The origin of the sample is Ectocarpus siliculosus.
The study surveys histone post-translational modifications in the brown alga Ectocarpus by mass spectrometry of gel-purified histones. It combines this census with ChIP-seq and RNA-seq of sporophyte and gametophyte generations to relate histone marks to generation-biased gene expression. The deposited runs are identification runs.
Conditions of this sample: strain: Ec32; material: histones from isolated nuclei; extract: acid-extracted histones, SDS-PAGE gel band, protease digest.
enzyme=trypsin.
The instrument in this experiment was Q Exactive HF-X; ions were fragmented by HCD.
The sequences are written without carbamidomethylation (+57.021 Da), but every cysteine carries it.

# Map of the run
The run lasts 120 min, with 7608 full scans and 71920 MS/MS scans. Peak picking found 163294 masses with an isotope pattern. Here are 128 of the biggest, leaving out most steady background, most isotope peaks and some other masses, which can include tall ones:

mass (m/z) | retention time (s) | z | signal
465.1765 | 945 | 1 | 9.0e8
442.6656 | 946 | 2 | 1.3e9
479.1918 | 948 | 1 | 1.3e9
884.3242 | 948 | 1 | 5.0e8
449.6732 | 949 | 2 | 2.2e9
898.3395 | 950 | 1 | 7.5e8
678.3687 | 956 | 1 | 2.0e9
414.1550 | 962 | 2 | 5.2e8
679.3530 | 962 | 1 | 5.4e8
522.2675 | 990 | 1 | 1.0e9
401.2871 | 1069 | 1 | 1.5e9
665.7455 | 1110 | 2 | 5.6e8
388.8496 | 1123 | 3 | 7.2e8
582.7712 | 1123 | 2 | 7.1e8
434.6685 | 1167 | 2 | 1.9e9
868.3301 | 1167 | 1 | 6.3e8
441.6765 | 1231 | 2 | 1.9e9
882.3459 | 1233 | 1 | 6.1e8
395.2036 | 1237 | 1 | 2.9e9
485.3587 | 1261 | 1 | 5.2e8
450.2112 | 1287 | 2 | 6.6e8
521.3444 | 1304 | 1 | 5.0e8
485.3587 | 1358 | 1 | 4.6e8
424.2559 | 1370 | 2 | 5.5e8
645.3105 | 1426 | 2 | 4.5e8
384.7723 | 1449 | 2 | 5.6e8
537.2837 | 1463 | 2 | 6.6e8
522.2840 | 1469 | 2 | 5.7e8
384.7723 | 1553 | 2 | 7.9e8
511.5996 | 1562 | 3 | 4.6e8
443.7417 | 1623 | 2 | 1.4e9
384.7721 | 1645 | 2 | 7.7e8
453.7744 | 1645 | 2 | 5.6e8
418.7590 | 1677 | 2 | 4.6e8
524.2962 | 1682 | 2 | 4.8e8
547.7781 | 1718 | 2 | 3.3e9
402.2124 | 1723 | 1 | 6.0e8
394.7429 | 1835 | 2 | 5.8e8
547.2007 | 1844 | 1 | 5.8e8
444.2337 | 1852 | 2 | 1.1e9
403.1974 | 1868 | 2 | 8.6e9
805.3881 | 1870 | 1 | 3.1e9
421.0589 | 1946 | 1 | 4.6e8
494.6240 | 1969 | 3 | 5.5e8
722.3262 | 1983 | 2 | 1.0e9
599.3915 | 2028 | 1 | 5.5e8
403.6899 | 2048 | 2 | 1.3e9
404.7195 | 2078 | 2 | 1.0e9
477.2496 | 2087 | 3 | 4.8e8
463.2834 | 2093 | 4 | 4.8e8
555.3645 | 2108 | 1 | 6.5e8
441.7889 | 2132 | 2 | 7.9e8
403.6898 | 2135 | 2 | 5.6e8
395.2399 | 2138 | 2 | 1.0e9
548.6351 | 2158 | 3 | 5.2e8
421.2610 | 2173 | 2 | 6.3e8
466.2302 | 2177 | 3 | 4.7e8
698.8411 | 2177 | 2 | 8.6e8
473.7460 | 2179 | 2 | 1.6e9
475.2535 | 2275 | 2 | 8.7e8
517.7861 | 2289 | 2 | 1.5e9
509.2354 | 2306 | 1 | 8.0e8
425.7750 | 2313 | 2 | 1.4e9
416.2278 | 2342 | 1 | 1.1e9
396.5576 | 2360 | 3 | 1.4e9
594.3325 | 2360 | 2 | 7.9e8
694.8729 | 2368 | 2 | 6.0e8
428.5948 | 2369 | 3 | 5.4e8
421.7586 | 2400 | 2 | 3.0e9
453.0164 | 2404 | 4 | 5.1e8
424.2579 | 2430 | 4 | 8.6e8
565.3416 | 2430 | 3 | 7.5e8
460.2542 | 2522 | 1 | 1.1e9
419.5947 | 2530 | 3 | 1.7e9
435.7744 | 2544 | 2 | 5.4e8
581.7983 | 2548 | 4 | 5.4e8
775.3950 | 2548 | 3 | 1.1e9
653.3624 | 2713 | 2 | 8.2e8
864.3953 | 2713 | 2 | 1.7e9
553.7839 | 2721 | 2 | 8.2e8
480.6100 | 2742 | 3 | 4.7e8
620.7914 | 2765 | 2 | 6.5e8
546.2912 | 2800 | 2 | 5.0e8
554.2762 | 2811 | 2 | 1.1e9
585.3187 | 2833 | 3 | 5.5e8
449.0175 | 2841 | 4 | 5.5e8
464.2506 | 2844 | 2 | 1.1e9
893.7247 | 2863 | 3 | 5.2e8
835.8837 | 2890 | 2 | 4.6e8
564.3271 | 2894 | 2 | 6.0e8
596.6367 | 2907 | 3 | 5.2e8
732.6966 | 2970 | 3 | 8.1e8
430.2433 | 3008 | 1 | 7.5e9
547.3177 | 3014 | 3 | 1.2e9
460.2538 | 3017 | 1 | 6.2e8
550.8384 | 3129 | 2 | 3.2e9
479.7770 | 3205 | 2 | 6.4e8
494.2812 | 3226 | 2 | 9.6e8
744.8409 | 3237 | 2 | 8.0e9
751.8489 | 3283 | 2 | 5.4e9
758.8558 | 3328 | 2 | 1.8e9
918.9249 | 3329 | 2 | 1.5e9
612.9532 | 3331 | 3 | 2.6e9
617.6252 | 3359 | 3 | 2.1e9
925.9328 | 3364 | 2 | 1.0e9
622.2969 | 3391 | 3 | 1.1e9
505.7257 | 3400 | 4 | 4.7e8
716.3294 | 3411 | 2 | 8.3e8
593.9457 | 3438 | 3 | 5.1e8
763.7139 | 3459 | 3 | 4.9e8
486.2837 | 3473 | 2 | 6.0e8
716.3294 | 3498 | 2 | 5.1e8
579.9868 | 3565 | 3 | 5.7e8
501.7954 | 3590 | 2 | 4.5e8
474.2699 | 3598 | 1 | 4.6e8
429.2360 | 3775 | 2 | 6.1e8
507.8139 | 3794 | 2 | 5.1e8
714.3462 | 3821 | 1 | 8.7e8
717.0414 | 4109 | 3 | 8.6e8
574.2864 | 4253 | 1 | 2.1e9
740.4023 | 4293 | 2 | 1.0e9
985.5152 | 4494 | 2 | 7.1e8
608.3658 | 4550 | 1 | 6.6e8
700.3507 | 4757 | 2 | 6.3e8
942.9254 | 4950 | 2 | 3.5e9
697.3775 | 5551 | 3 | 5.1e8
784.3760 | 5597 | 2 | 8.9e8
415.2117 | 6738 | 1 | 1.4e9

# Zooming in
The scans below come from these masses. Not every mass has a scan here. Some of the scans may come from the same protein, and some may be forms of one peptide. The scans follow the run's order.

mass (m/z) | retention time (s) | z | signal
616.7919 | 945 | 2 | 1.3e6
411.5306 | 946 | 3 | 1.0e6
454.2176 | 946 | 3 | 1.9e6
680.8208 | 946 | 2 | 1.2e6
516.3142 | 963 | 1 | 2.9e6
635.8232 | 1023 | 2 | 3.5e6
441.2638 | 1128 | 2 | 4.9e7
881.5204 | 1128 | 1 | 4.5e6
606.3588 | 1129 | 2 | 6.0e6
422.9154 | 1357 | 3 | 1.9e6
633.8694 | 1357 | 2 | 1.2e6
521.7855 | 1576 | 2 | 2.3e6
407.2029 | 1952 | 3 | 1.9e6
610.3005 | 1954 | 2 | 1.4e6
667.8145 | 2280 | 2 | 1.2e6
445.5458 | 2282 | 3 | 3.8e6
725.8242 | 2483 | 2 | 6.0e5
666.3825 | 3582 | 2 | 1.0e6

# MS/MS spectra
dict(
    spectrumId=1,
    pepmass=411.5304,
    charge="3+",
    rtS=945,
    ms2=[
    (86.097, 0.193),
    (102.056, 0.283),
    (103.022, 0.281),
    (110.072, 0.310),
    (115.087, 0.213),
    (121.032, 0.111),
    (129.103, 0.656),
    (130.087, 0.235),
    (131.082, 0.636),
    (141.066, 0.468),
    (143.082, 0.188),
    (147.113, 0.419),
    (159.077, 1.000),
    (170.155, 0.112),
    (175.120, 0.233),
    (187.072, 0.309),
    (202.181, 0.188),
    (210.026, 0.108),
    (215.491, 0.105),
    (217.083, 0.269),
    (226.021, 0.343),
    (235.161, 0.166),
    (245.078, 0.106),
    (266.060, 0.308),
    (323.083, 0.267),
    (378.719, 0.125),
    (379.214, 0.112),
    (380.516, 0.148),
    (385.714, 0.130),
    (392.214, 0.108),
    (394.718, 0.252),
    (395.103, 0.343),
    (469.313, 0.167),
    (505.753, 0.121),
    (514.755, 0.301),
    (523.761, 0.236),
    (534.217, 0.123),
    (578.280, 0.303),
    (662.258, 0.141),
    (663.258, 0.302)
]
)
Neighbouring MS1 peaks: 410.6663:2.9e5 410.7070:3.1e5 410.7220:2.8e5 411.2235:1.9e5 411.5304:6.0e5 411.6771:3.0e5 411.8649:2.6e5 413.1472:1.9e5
Sequence: GEEEHGRPGHK (0.65)
Source protein: Uncharacterized protein (Esi_0020_0174, D8LI04), if the peptide is right
Fragment assignments: {"147.11": "y1", "394.72": "y7(2+)", "523.76": "y9(2+)", "187.07": "b2", "129.10": "y1-H2O", "130.09": "y1-NH3", "514.76": "y9-H2O(2+)", "159.08": "a2", "102.06": "imm E", "110.07": "imm H"}

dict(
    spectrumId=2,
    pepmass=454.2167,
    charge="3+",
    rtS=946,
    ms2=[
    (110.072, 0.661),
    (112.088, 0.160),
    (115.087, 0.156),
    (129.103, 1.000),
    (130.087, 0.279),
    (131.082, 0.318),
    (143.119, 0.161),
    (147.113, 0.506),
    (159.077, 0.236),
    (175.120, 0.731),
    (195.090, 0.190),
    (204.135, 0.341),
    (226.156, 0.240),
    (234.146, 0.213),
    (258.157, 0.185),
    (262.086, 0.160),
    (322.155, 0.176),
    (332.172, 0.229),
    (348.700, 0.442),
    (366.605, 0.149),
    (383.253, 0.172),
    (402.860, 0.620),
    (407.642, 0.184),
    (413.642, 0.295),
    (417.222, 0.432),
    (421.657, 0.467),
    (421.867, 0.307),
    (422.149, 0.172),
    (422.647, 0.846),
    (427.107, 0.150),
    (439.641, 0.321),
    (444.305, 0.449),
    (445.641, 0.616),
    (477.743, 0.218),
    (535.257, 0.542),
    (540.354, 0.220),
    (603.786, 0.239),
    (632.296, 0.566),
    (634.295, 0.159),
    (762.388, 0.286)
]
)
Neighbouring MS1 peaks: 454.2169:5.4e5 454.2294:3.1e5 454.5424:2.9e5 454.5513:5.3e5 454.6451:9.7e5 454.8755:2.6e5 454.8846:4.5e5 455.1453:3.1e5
Sequence: PGHDEEHK[Methyl]GGAGR (0.99)
Source protein: Uncharacterized protein (Esi_0020_0174, D8LI04)
Fragment assignments: {"175.12": "y1", "417.22": "y5", "348.70": "y7(2+)", "477.74": "y9(2+)", "535.26": "y10(2+)", "603.79": "y11(2+)", "402.86": "y11(3+)", "632.30": "y12(2+)", "421.87": "y12(3+)", "110.07": "imm H", "112.09": "imm R-NH3"}

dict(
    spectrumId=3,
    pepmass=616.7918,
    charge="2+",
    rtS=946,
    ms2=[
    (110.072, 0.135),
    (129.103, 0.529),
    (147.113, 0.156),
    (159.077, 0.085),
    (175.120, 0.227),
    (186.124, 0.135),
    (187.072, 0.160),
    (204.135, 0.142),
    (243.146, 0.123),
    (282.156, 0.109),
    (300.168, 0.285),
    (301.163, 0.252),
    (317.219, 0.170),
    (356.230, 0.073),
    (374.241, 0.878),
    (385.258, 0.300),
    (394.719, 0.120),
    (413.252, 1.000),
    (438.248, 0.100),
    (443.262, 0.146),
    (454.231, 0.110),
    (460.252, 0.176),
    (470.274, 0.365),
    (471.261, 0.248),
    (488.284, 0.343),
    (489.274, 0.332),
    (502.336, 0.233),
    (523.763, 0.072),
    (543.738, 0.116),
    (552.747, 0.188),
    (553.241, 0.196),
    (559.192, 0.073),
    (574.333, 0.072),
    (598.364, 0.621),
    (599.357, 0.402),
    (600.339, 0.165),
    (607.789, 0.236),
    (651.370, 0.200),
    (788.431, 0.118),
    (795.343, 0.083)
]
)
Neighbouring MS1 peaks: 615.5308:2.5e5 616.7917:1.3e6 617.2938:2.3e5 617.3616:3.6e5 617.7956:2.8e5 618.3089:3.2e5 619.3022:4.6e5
Sequence: GEEEHGRPGHK (0.98)
Source protein: Uncharacterized protein (Esi_0020_0174, D8LI04)
Fragment assignments: {"147.11": "y1", "438.25": "y4", "651.37": "y6", "788.43": "y7", "394.72": "y7(2+)", "523.76": "y9(2+)", "187.07": "b2", "795.34": "b7", "543.74": "b10(2+)", "129.10": "y1-H2O", "159.08": "a2", "607.79": "prec-H2O(2+)", "110.07": "imm H"}

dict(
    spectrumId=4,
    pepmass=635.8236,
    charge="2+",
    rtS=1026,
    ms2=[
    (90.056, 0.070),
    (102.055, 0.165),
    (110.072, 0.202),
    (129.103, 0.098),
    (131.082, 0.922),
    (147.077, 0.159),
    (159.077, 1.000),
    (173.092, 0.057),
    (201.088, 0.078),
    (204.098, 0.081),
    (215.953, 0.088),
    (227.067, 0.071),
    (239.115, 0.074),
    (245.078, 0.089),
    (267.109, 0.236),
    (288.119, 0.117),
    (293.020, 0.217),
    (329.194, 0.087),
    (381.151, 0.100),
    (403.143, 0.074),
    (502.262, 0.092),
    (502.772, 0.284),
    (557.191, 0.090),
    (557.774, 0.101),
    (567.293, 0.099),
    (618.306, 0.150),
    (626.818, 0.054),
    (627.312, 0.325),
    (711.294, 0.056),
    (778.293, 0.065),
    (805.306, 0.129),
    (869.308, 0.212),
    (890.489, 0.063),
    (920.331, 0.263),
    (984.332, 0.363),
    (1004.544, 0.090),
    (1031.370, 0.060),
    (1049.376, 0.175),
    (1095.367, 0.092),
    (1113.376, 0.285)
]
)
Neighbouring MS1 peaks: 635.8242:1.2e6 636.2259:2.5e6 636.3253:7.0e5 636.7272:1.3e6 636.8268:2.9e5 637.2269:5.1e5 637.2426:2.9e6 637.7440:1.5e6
Sequence: HEGGPPPGGRPGR (0.90)
Source protein: Uncharacterized protein (Esi_0020_0174, D8LI04)
Fragment assignments: {"329.19": "y3", "890.49": "y9", "1004.54": "y11", "502.77": "y11(2+)", "567.29": "y12(2+)", "267.11": "b2", "381.15": "b4", "239.12": "a2", "626.82": "prec-H2O(2+)", "627.31": "prec-NH3(2+)", "102.06": "imm E", "110.07": "imm H"}

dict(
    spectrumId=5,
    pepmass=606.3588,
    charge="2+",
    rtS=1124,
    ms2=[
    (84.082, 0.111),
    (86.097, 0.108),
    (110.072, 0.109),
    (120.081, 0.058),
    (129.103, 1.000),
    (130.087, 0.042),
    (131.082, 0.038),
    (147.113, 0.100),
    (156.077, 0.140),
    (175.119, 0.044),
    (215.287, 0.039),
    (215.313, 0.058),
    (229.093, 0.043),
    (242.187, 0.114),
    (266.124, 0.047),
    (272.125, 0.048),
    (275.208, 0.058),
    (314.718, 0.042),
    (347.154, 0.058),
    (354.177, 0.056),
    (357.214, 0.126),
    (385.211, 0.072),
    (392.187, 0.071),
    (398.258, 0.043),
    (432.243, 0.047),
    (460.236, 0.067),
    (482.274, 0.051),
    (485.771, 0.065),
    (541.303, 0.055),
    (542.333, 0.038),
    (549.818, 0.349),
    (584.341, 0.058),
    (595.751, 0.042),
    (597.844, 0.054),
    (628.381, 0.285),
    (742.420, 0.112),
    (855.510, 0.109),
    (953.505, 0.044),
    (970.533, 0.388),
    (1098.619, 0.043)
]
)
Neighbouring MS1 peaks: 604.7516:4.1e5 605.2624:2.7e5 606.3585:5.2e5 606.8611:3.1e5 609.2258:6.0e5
Sequence: IKDLNPQQKK (0.99)
Source protein: Uncharacterized protein (Esi_0020_0174, D8LI04)
Fragment assignments: {"147.11": "y1", "275.21": "y2", "628.38": "y5", "742.42": "y6", "855.51": "y7", "970.53": "y8", "485.77": "y8(2+)", "1098.62": "y9", "549.82": "y9(2+)", "242.19": "b2", "357.21": "b3", "584.34": "b5", "129.10": "y1-H2O", "130.09": "y1-NH3", "953.51": "y8-NH3", "541.30": "y9-NH3(2+)", "597.84": "prec-NH3(2+)", "354.18": "PQQ internal", "482.27": "PQQK internal", "84.08": "imm K-NH3", "86.10": "imm L/I"}

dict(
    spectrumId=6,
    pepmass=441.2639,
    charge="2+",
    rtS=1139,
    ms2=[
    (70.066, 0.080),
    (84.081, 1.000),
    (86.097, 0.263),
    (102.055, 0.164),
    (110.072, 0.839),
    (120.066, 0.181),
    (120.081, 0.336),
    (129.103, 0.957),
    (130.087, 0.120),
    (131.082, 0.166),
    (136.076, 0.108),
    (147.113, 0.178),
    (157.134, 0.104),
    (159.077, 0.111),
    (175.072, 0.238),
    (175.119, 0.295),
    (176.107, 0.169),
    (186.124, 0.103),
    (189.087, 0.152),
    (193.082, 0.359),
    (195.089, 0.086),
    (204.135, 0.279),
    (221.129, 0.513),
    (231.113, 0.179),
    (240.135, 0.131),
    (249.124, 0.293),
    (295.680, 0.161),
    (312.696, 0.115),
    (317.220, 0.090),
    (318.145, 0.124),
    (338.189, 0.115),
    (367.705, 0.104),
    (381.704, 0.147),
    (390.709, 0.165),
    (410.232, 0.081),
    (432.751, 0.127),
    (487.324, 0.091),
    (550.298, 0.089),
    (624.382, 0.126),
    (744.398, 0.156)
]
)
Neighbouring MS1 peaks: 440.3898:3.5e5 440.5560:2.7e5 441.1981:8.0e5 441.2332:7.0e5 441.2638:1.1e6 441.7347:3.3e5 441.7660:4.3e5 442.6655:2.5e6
Sequence: KEHGILGK (0.99)
Source protein: Uncharacterized protein (Esi_0020_0174, D8LI04)
Fragment assignments: {"147.11": "y1", "204.14": "y2", "317.22": "y3", "487.32": "y5", "624.38": "y6", "312.70": "y6(2+)", "129.10": "y1-H2O", "130.09": "y1-NH3", "186.12": "y2-H2O", "240.14": "b2-H2O", "432.75": "prec-NH3(2+)", "84.08": "imm K-NH3", "86.10": "imm L/I", "102.06": "imm E", "110.07": "imm H"}

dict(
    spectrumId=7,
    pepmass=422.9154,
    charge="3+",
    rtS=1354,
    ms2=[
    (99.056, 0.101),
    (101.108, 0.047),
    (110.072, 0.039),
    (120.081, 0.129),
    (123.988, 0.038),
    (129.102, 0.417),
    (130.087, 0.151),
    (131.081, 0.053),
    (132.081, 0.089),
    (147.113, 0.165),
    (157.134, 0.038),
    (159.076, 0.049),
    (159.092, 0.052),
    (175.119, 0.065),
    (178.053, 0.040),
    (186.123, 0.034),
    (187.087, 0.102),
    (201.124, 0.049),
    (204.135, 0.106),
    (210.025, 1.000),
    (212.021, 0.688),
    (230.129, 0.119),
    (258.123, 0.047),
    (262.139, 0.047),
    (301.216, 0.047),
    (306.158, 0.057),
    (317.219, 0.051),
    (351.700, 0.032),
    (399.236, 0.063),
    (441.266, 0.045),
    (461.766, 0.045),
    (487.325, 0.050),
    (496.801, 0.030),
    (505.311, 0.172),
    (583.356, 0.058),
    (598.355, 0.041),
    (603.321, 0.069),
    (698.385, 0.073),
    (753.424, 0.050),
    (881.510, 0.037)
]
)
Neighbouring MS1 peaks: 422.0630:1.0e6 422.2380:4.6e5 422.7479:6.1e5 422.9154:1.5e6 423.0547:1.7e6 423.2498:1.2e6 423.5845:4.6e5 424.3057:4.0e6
Compared with scan 6, the neutral mass is about 385.21 Da heavier. Shared peaks include scan 6's y1, y2, y3 and y5. Moved by the same mass, divided by the ion's charge: scan 6's y6(2+) to 505.31 (y9(2+) here).
Sequence: AWKKEHGILGK (0.99)
Source protein: Uncharacterized protein (Esi_0020_0174, D8LI04)
Fragment assignments: {"147.11": "y1", "204.14": "y2", "317.22": "y3", "487.33": "y5", "753.42": "y7", "881.51": "y8", "441.27": "y8(2+)", "505.31": "y9(2+)", "598.36": "y10(2+)", "399.24": "y10(3+)", "258.12": "b2", "129.10": "y1-H2O", "130.09": "y1-NH3", "186.12": "y2-H2O", "496.80": "y9-NH3(2+)", "230.13": "a2", "101.11": "imm K", "110.07": "imm H", "159.09": "imm W"}

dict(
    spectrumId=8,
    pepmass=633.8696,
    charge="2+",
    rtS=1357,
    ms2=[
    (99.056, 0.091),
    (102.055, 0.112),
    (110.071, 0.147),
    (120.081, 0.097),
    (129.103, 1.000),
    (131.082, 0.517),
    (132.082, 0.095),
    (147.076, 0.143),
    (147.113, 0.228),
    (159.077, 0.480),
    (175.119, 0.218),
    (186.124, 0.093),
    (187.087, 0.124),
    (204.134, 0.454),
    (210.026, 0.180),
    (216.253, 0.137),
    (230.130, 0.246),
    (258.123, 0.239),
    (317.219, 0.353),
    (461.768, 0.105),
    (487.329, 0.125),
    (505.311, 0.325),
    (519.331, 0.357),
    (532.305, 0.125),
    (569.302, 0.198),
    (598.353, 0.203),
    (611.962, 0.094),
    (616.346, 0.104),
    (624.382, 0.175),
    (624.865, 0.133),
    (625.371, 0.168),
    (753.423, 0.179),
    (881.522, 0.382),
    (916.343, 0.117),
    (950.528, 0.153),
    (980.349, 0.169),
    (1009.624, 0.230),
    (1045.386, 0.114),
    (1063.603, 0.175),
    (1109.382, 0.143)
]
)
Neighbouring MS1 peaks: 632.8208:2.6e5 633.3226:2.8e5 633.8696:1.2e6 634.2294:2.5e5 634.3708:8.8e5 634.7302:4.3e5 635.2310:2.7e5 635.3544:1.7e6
The same neutral mass as scan 7, at another charge and at about the same time. Recurring here: scan 7's y1, y2, y3, y5, y7, y8, y9(2+) and y10(2+).
Sequence: AWKKEHGILGK (0.99)
Source protein: Uncharacterized protein (Esi_0020_0174, D8LI04)
Fragment assignments: {"147.11": "y1", "204.13": "y2", "317.22": "y3", "487.33": "y5", "624.38": "y6", "753.42": "y7", "881.52": "y8", "1009.62": "y9", "505.31": "y9(2+)", "598.35": "y10(2+)", "258.12": "b2", "950.53": "b8", "1063.60": "b9", "532.31": "b9(2+)", "129.10": "y1-H2O", "186.12": "y2-H2O", "230.13": "a2", "624.87": "prec-H2O(2+)", "102.06": "imm E", "110.07": "imm H", "625.37": "prec-H2O(2+)+i"}

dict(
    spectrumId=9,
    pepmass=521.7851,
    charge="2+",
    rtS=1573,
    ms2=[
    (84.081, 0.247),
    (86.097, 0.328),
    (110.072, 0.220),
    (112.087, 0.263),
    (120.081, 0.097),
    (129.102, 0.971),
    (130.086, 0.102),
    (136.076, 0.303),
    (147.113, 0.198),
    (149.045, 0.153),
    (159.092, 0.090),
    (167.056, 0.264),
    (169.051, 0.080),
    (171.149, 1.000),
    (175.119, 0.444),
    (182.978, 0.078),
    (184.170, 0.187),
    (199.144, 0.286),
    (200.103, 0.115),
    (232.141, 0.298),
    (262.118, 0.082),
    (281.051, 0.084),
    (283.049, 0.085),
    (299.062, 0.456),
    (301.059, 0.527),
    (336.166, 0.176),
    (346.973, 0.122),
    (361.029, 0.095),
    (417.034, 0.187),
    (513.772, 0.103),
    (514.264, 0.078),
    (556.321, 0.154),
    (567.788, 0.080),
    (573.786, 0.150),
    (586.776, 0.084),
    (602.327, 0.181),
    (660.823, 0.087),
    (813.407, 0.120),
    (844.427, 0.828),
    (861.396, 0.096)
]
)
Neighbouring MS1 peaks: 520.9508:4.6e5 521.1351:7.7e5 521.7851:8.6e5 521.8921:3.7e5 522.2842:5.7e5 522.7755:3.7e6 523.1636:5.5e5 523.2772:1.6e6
Sequence: VVGGQGLQER (0.90)
Source protein: Decarboxylase family protein, lysine decarboxylase (Esi_0013_0133, D8LEB8)
Fragment assignments: {"175.12": "y1", "602.33": "y5", "844.43": "y8", "199.14": "b2", "171.15": "a2", "86.10": "imm L/I", "112.09": "imm R-NH3"}

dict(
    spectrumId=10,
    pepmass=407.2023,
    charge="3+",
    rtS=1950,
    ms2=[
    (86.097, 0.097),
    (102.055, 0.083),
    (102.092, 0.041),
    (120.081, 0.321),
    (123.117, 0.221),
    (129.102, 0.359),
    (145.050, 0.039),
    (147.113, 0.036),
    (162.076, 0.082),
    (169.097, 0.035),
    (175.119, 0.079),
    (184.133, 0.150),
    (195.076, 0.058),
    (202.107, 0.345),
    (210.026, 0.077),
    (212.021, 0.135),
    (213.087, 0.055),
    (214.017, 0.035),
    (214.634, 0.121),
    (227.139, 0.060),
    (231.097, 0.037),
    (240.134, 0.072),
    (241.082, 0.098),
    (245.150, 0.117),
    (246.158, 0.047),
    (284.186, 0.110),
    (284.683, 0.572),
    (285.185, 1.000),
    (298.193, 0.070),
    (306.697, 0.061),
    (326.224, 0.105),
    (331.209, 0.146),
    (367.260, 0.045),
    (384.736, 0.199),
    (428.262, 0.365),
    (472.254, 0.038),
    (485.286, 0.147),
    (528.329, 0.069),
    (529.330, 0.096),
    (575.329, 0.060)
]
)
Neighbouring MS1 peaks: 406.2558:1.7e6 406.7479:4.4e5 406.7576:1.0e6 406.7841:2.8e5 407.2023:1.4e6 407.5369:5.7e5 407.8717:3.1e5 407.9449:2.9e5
Sequence: EEEEKFPGVR (0.65)
Source protein: Uncharacterized protein (Esi_0020_0174, D8LI04), if the peptide is right
Fragment assignments: {"175.12": "y1", "331.21": "y3", "428.26": "y4", "214.63": "y4(2+)", "575.33": "y5", "472.25": "y8-H2O(2+)", "241.08": "b2-H2O", "102.06": "a1", "231.10": "a2", "120.08": "imm F"}

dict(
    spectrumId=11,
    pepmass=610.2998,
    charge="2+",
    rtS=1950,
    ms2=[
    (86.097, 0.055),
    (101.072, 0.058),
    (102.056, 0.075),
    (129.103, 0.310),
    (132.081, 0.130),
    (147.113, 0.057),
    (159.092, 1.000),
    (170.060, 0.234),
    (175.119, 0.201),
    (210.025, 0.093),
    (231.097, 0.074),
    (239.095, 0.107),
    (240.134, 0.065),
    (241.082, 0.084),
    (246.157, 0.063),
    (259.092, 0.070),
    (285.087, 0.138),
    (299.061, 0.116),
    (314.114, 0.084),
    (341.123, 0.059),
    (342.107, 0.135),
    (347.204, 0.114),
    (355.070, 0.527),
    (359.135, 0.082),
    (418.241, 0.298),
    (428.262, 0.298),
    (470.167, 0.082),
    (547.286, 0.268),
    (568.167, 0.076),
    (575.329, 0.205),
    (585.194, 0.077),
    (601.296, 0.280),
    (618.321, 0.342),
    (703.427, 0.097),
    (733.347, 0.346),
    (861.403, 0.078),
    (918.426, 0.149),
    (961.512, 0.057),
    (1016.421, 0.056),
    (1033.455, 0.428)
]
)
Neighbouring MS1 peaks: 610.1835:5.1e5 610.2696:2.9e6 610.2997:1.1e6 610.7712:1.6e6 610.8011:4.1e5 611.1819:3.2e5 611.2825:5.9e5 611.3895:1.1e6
Sequence: EEEEKFPGVR (0.99)
Source protein: Uncharacterized protein (Esi_0020_0174, D8LI04)
Fragment assignments: {"175.12": "y1", "428.26": "y4", "575.33": "y5", "703.43": "y6", "961.51": "y8", "259.09": "b2", "241.08": "b2-H2O", "102.06": "a1", "231.10": "a2", "601.30": "prec-H2O(2+)"}

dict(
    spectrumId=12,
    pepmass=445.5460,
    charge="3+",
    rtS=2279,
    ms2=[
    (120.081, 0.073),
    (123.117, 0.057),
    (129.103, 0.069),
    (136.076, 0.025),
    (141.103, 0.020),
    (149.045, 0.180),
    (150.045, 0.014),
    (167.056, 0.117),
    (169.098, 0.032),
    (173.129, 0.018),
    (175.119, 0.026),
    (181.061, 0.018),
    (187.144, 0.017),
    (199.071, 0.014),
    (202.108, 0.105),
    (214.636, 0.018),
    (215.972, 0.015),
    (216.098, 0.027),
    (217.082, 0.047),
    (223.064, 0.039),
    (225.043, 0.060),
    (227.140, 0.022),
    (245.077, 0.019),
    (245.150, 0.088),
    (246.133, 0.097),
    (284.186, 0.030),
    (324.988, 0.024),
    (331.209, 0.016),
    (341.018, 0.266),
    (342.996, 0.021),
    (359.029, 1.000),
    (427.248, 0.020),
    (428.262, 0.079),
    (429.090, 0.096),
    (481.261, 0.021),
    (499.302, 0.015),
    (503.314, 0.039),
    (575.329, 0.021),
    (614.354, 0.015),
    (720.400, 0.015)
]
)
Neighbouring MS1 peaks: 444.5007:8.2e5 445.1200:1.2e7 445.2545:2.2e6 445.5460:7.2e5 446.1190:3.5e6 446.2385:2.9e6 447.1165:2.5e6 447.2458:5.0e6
Against scan 11, this peptide measures about 115.03 Da heavier. Shared peaks include that scan's y1, y4 and y5.
Sequence: DEEEEKFPGVR (0.90)
Source protein: Uncharacterized protein (Esi_0020_0174, D8LI04)
Fragment assignments: {"175.12": "y1", "331.21": "y3", "428.26": "y4", "214.64": "y4(2+)", "575.33": "y5", "481.26": "y8(2+)", "245.08": "b2", "217.08": "a2", "120.08": "imm F"}

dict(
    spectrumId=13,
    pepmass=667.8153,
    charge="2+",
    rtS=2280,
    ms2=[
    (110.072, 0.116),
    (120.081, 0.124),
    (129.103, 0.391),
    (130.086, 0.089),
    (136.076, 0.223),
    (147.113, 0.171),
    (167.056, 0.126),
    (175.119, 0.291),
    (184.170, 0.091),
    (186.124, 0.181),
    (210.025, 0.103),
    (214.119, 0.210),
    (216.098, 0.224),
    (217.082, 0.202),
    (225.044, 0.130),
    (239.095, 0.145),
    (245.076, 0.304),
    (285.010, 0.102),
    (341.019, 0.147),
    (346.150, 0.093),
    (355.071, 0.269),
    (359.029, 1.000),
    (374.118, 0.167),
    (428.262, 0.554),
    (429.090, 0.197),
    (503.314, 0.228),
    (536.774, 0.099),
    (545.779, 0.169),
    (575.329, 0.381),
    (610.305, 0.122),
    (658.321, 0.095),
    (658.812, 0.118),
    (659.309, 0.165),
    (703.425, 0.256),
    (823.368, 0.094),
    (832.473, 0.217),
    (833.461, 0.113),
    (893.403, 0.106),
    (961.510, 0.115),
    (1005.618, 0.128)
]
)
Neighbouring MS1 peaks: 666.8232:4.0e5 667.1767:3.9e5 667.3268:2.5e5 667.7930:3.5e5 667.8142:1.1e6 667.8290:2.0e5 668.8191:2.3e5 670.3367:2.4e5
The same neutral mass as scan 12, at another charge and at about the same time. Shared peaks include scan 12's b2, y1, y4 and y5.
Sequence: DEEEEKFPGVR (0.99)
Source protein: Uncharacterized protein (Esi_0020_0174, D8LI04)
Fragment assignments: {"175.12": "y1", "428.26": "y4", "575.33": "y5", "703.43": "y6", "832.47": "y7", "961.51": "y8", "545.78": "y9(2+)", "610.31": "y10(2+)", "245.08": "b2", "374.12": "b3", "536.77": "y9-H2O(2+)", "217.08": "a2", "658.81": "prec-H2O(2+)", "659.31": "prec-NH3(2+)", "120.08": "imm F"}

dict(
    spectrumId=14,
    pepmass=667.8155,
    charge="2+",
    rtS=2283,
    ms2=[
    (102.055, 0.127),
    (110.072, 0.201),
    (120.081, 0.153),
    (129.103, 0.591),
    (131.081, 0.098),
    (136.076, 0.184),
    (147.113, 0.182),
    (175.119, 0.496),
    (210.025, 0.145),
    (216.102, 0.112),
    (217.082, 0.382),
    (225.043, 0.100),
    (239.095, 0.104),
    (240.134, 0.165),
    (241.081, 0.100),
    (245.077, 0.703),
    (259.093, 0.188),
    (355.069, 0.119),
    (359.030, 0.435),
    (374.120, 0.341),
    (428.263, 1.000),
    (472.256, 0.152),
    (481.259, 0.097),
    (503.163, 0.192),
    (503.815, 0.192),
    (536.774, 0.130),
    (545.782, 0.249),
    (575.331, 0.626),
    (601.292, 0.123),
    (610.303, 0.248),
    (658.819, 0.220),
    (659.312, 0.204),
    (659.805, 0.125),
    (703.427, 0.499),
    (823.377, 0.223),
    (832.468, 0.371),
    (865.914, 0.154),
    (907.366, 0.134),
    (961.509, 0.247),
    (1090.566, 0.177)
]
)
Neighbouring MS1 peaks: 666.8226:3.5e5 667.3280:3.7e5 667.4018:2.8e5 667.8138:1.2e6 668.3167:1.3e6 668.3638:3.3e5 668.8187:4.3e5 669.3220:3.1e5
Same neutral mass as scan 12, at another charge and at about the same time. Shared peaks include that scan's b2, y1, y4, y5 and y8(2+).
Sequence: DEEEEKFPGVR (0.99)
Source protein: Uncharacterized protein (Esi_0020_0174, D8LI04)
Fragment assignments: {"175.12": "y1", "428.26": "y4", "575.33": "y5", "703.43": "y6", "832.47": "y7", "961.51": "y8", "481.26": "y8(2+)", "545.78": "y9(2+)", "610.30": "y10(2+)", "245.08": "b2", "374.12": "b3", "503.16": "b4", "907.37": "b7", "472.26": "y8-H2O(2+)", "536.77": "y9-H2O(2+)", "601.29": "y10-H2O(2+)", "217.08": "a2", "241.08": "EE-H2O internal", "259.09": "EE internal", "102.06": "imm E", "120.08": "imm F"}

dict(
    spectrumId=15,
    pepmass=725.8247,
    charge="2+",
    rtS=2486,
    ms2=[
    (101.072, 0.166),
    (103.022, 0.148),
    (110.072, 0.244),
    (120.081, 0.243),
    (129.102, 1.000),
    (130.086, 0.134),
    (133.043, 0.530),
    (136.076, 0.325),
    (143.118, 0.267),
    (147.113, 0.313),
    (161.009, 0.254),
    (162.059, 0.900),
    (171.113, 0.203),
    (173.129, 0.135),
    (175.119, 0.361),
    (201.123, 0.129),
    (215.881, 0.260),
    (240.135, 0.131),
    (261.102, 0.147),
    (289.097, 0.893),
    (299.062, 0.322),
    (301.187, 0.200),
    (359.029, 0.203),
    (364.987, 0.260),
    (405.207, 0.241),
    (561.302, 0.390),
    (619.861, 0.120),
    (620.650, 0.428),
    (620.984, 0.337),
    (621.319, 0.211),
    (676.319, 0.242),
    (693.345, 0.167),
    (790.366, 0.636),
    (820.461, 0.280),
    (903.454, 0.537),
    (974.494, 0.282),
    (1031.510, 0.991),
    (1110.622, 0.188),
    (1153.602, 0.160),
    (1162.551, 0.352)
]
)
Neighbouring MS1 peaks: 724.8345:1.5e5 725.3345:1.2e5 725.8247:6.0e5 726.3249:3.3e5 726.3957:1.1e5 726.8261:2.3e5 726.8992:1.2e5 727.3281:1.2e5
Sequence: AGCMGALNDGVTER (0.99)
Source protein: Decarboxylase family protein, lysine decarboxylase (Esi_0013_0133, D8LEB8)
Fragment assignments: {"175.12": "y1", "405.21": "y3", "561.30": "y5", "676.32": "y6", "790.37": "y7", "903.45": "y8", "974.49": "y9", "1031.51": "y10", "1162.55": "y11", "289.10": "b3", "101.07": "a2", "261.10": "a3", "133.04": "imm C(cam)"}

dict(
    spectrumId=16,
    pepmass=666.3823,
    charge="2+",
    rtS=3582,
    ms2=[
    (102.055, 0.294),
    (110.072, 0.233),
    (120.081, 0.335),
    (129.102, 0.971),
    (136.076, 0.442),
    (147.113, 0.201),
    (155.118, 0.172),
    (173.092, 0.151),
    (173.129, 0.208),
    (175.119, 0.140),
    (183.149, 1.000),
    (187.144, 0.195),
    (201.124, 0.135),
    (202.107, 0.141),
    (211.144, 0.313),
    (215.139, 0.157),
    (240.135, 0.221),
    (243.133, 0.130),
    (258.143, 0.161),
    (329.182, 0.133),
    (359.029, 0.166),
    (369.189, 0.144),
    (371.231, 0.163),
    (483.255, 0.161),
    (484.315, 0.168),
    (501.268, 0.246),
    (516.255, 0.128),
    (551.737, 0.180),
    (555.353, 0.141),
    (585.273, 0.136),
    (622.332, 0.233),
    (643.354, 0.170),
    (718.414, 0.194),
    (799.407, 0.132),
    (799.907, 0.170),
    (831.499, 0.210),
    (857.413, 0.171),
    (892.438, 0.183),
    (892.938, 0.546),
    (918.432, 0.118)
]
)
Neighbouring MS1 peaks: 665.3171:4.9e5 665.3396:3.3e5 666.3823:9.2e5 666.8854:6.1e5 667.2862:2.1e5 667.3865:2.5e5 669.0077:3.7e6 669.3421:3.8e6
Sequence: KEDKIEIKGSGK (0.55)
Source protein: Uncharacterized protein (Esi_0186_0014, D8LH16), if the peptide is right
Fragment assignments: {"147.11": "y1", "718.41": "y7", "831.50": "y8", "258.14": "b2", "501.27": "b4", "129.10": "y1-H2O", "240.14": "b2-H2O", "483.26": "b4-H2O", "102.06": "imm E"}

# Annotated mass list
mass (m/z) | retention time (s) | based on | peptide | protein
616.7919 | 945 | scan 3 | GEEEHGRPGHK | Uncharacterized protein (D8LI04)
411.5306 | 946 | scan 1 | GEEEHGRPGHK (uncertain) | Uncharacterized protein (D8LI04), if the peptide is right
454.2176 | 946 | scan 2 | PGHDEEHK[Methyl]GGAGR | Uncharacterized protein (D8LI04)
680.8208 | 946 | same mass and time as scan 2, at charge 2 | PGHDEEHK[Methyl]GGAGR | Uncharacterized protein (D8LI04)
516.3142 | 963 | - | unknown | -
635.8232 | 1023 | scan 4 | HEGGPPPGGRPGR | Uncharacterized protein (D8LI04)
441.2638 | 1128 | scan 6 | KEHGILGK | Uncharacterized protein (D8LI04)
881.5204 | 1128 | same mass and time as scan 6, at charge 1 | KEHGILGK | Uncharacterized protein (D8LI04)
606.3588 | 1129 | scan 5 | IKDLNPQQKK | Uncharacterized protein (D8LI04)
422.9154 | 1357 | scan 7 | AWKKEHGILGK | Uncharacterized protein (D8LI04)
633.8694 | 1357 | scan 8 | AWKKEHGILGK | Uncharacterized protein (D8LI04)
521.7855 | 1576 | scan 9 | VVGGQGLQER | Decarboxylase family protein, lysine decarboxylase (D8LEB8)
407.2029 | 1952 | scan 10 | EEEEKFPGVR (uncertain) | Uncharacterized protein (D8LI04), if the peptide is right
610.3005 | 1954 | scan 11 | EEEEKFPGVR | Uncharacterized protein (D8LI04)
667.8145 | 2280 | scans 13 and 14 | DEEEEKFPGVR | Uncharacterized protein (D8LI04)
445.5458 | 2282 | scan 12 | DEEEEKFPGVR | Uncharacterized protein (D8LI04)
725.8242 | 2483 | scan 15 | AGCMGALNDGVTER | Decarboxylase family protein, lysine decarboxylase (D8LEB8)
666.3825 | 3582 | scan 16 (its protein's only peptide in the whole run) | KEDKIEIKGSGK (uncertain) | Uncharacterized protein (D8LH16), if the peptide is right (rests on one peptide)

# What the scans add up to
- Scans 2, 3, 4, 5, 6, 7, 8, 11, 12, 13 and 14: 8 peptides of Uncharacterized protein (Esi_0020_0174, D8LI04). These scans cover residues 2-14, 21-44, 80-90 and 99-119 of its 142 residues. Scans 1 and 10 may belong here too.
- Scans 9 and 15: 2 peptides of Decarboxylase family protein, lysine decarboxylase (Esi_0013_0133, D8LEB8). These scans cover residues 50-63 and 90-99 of its 245 residues.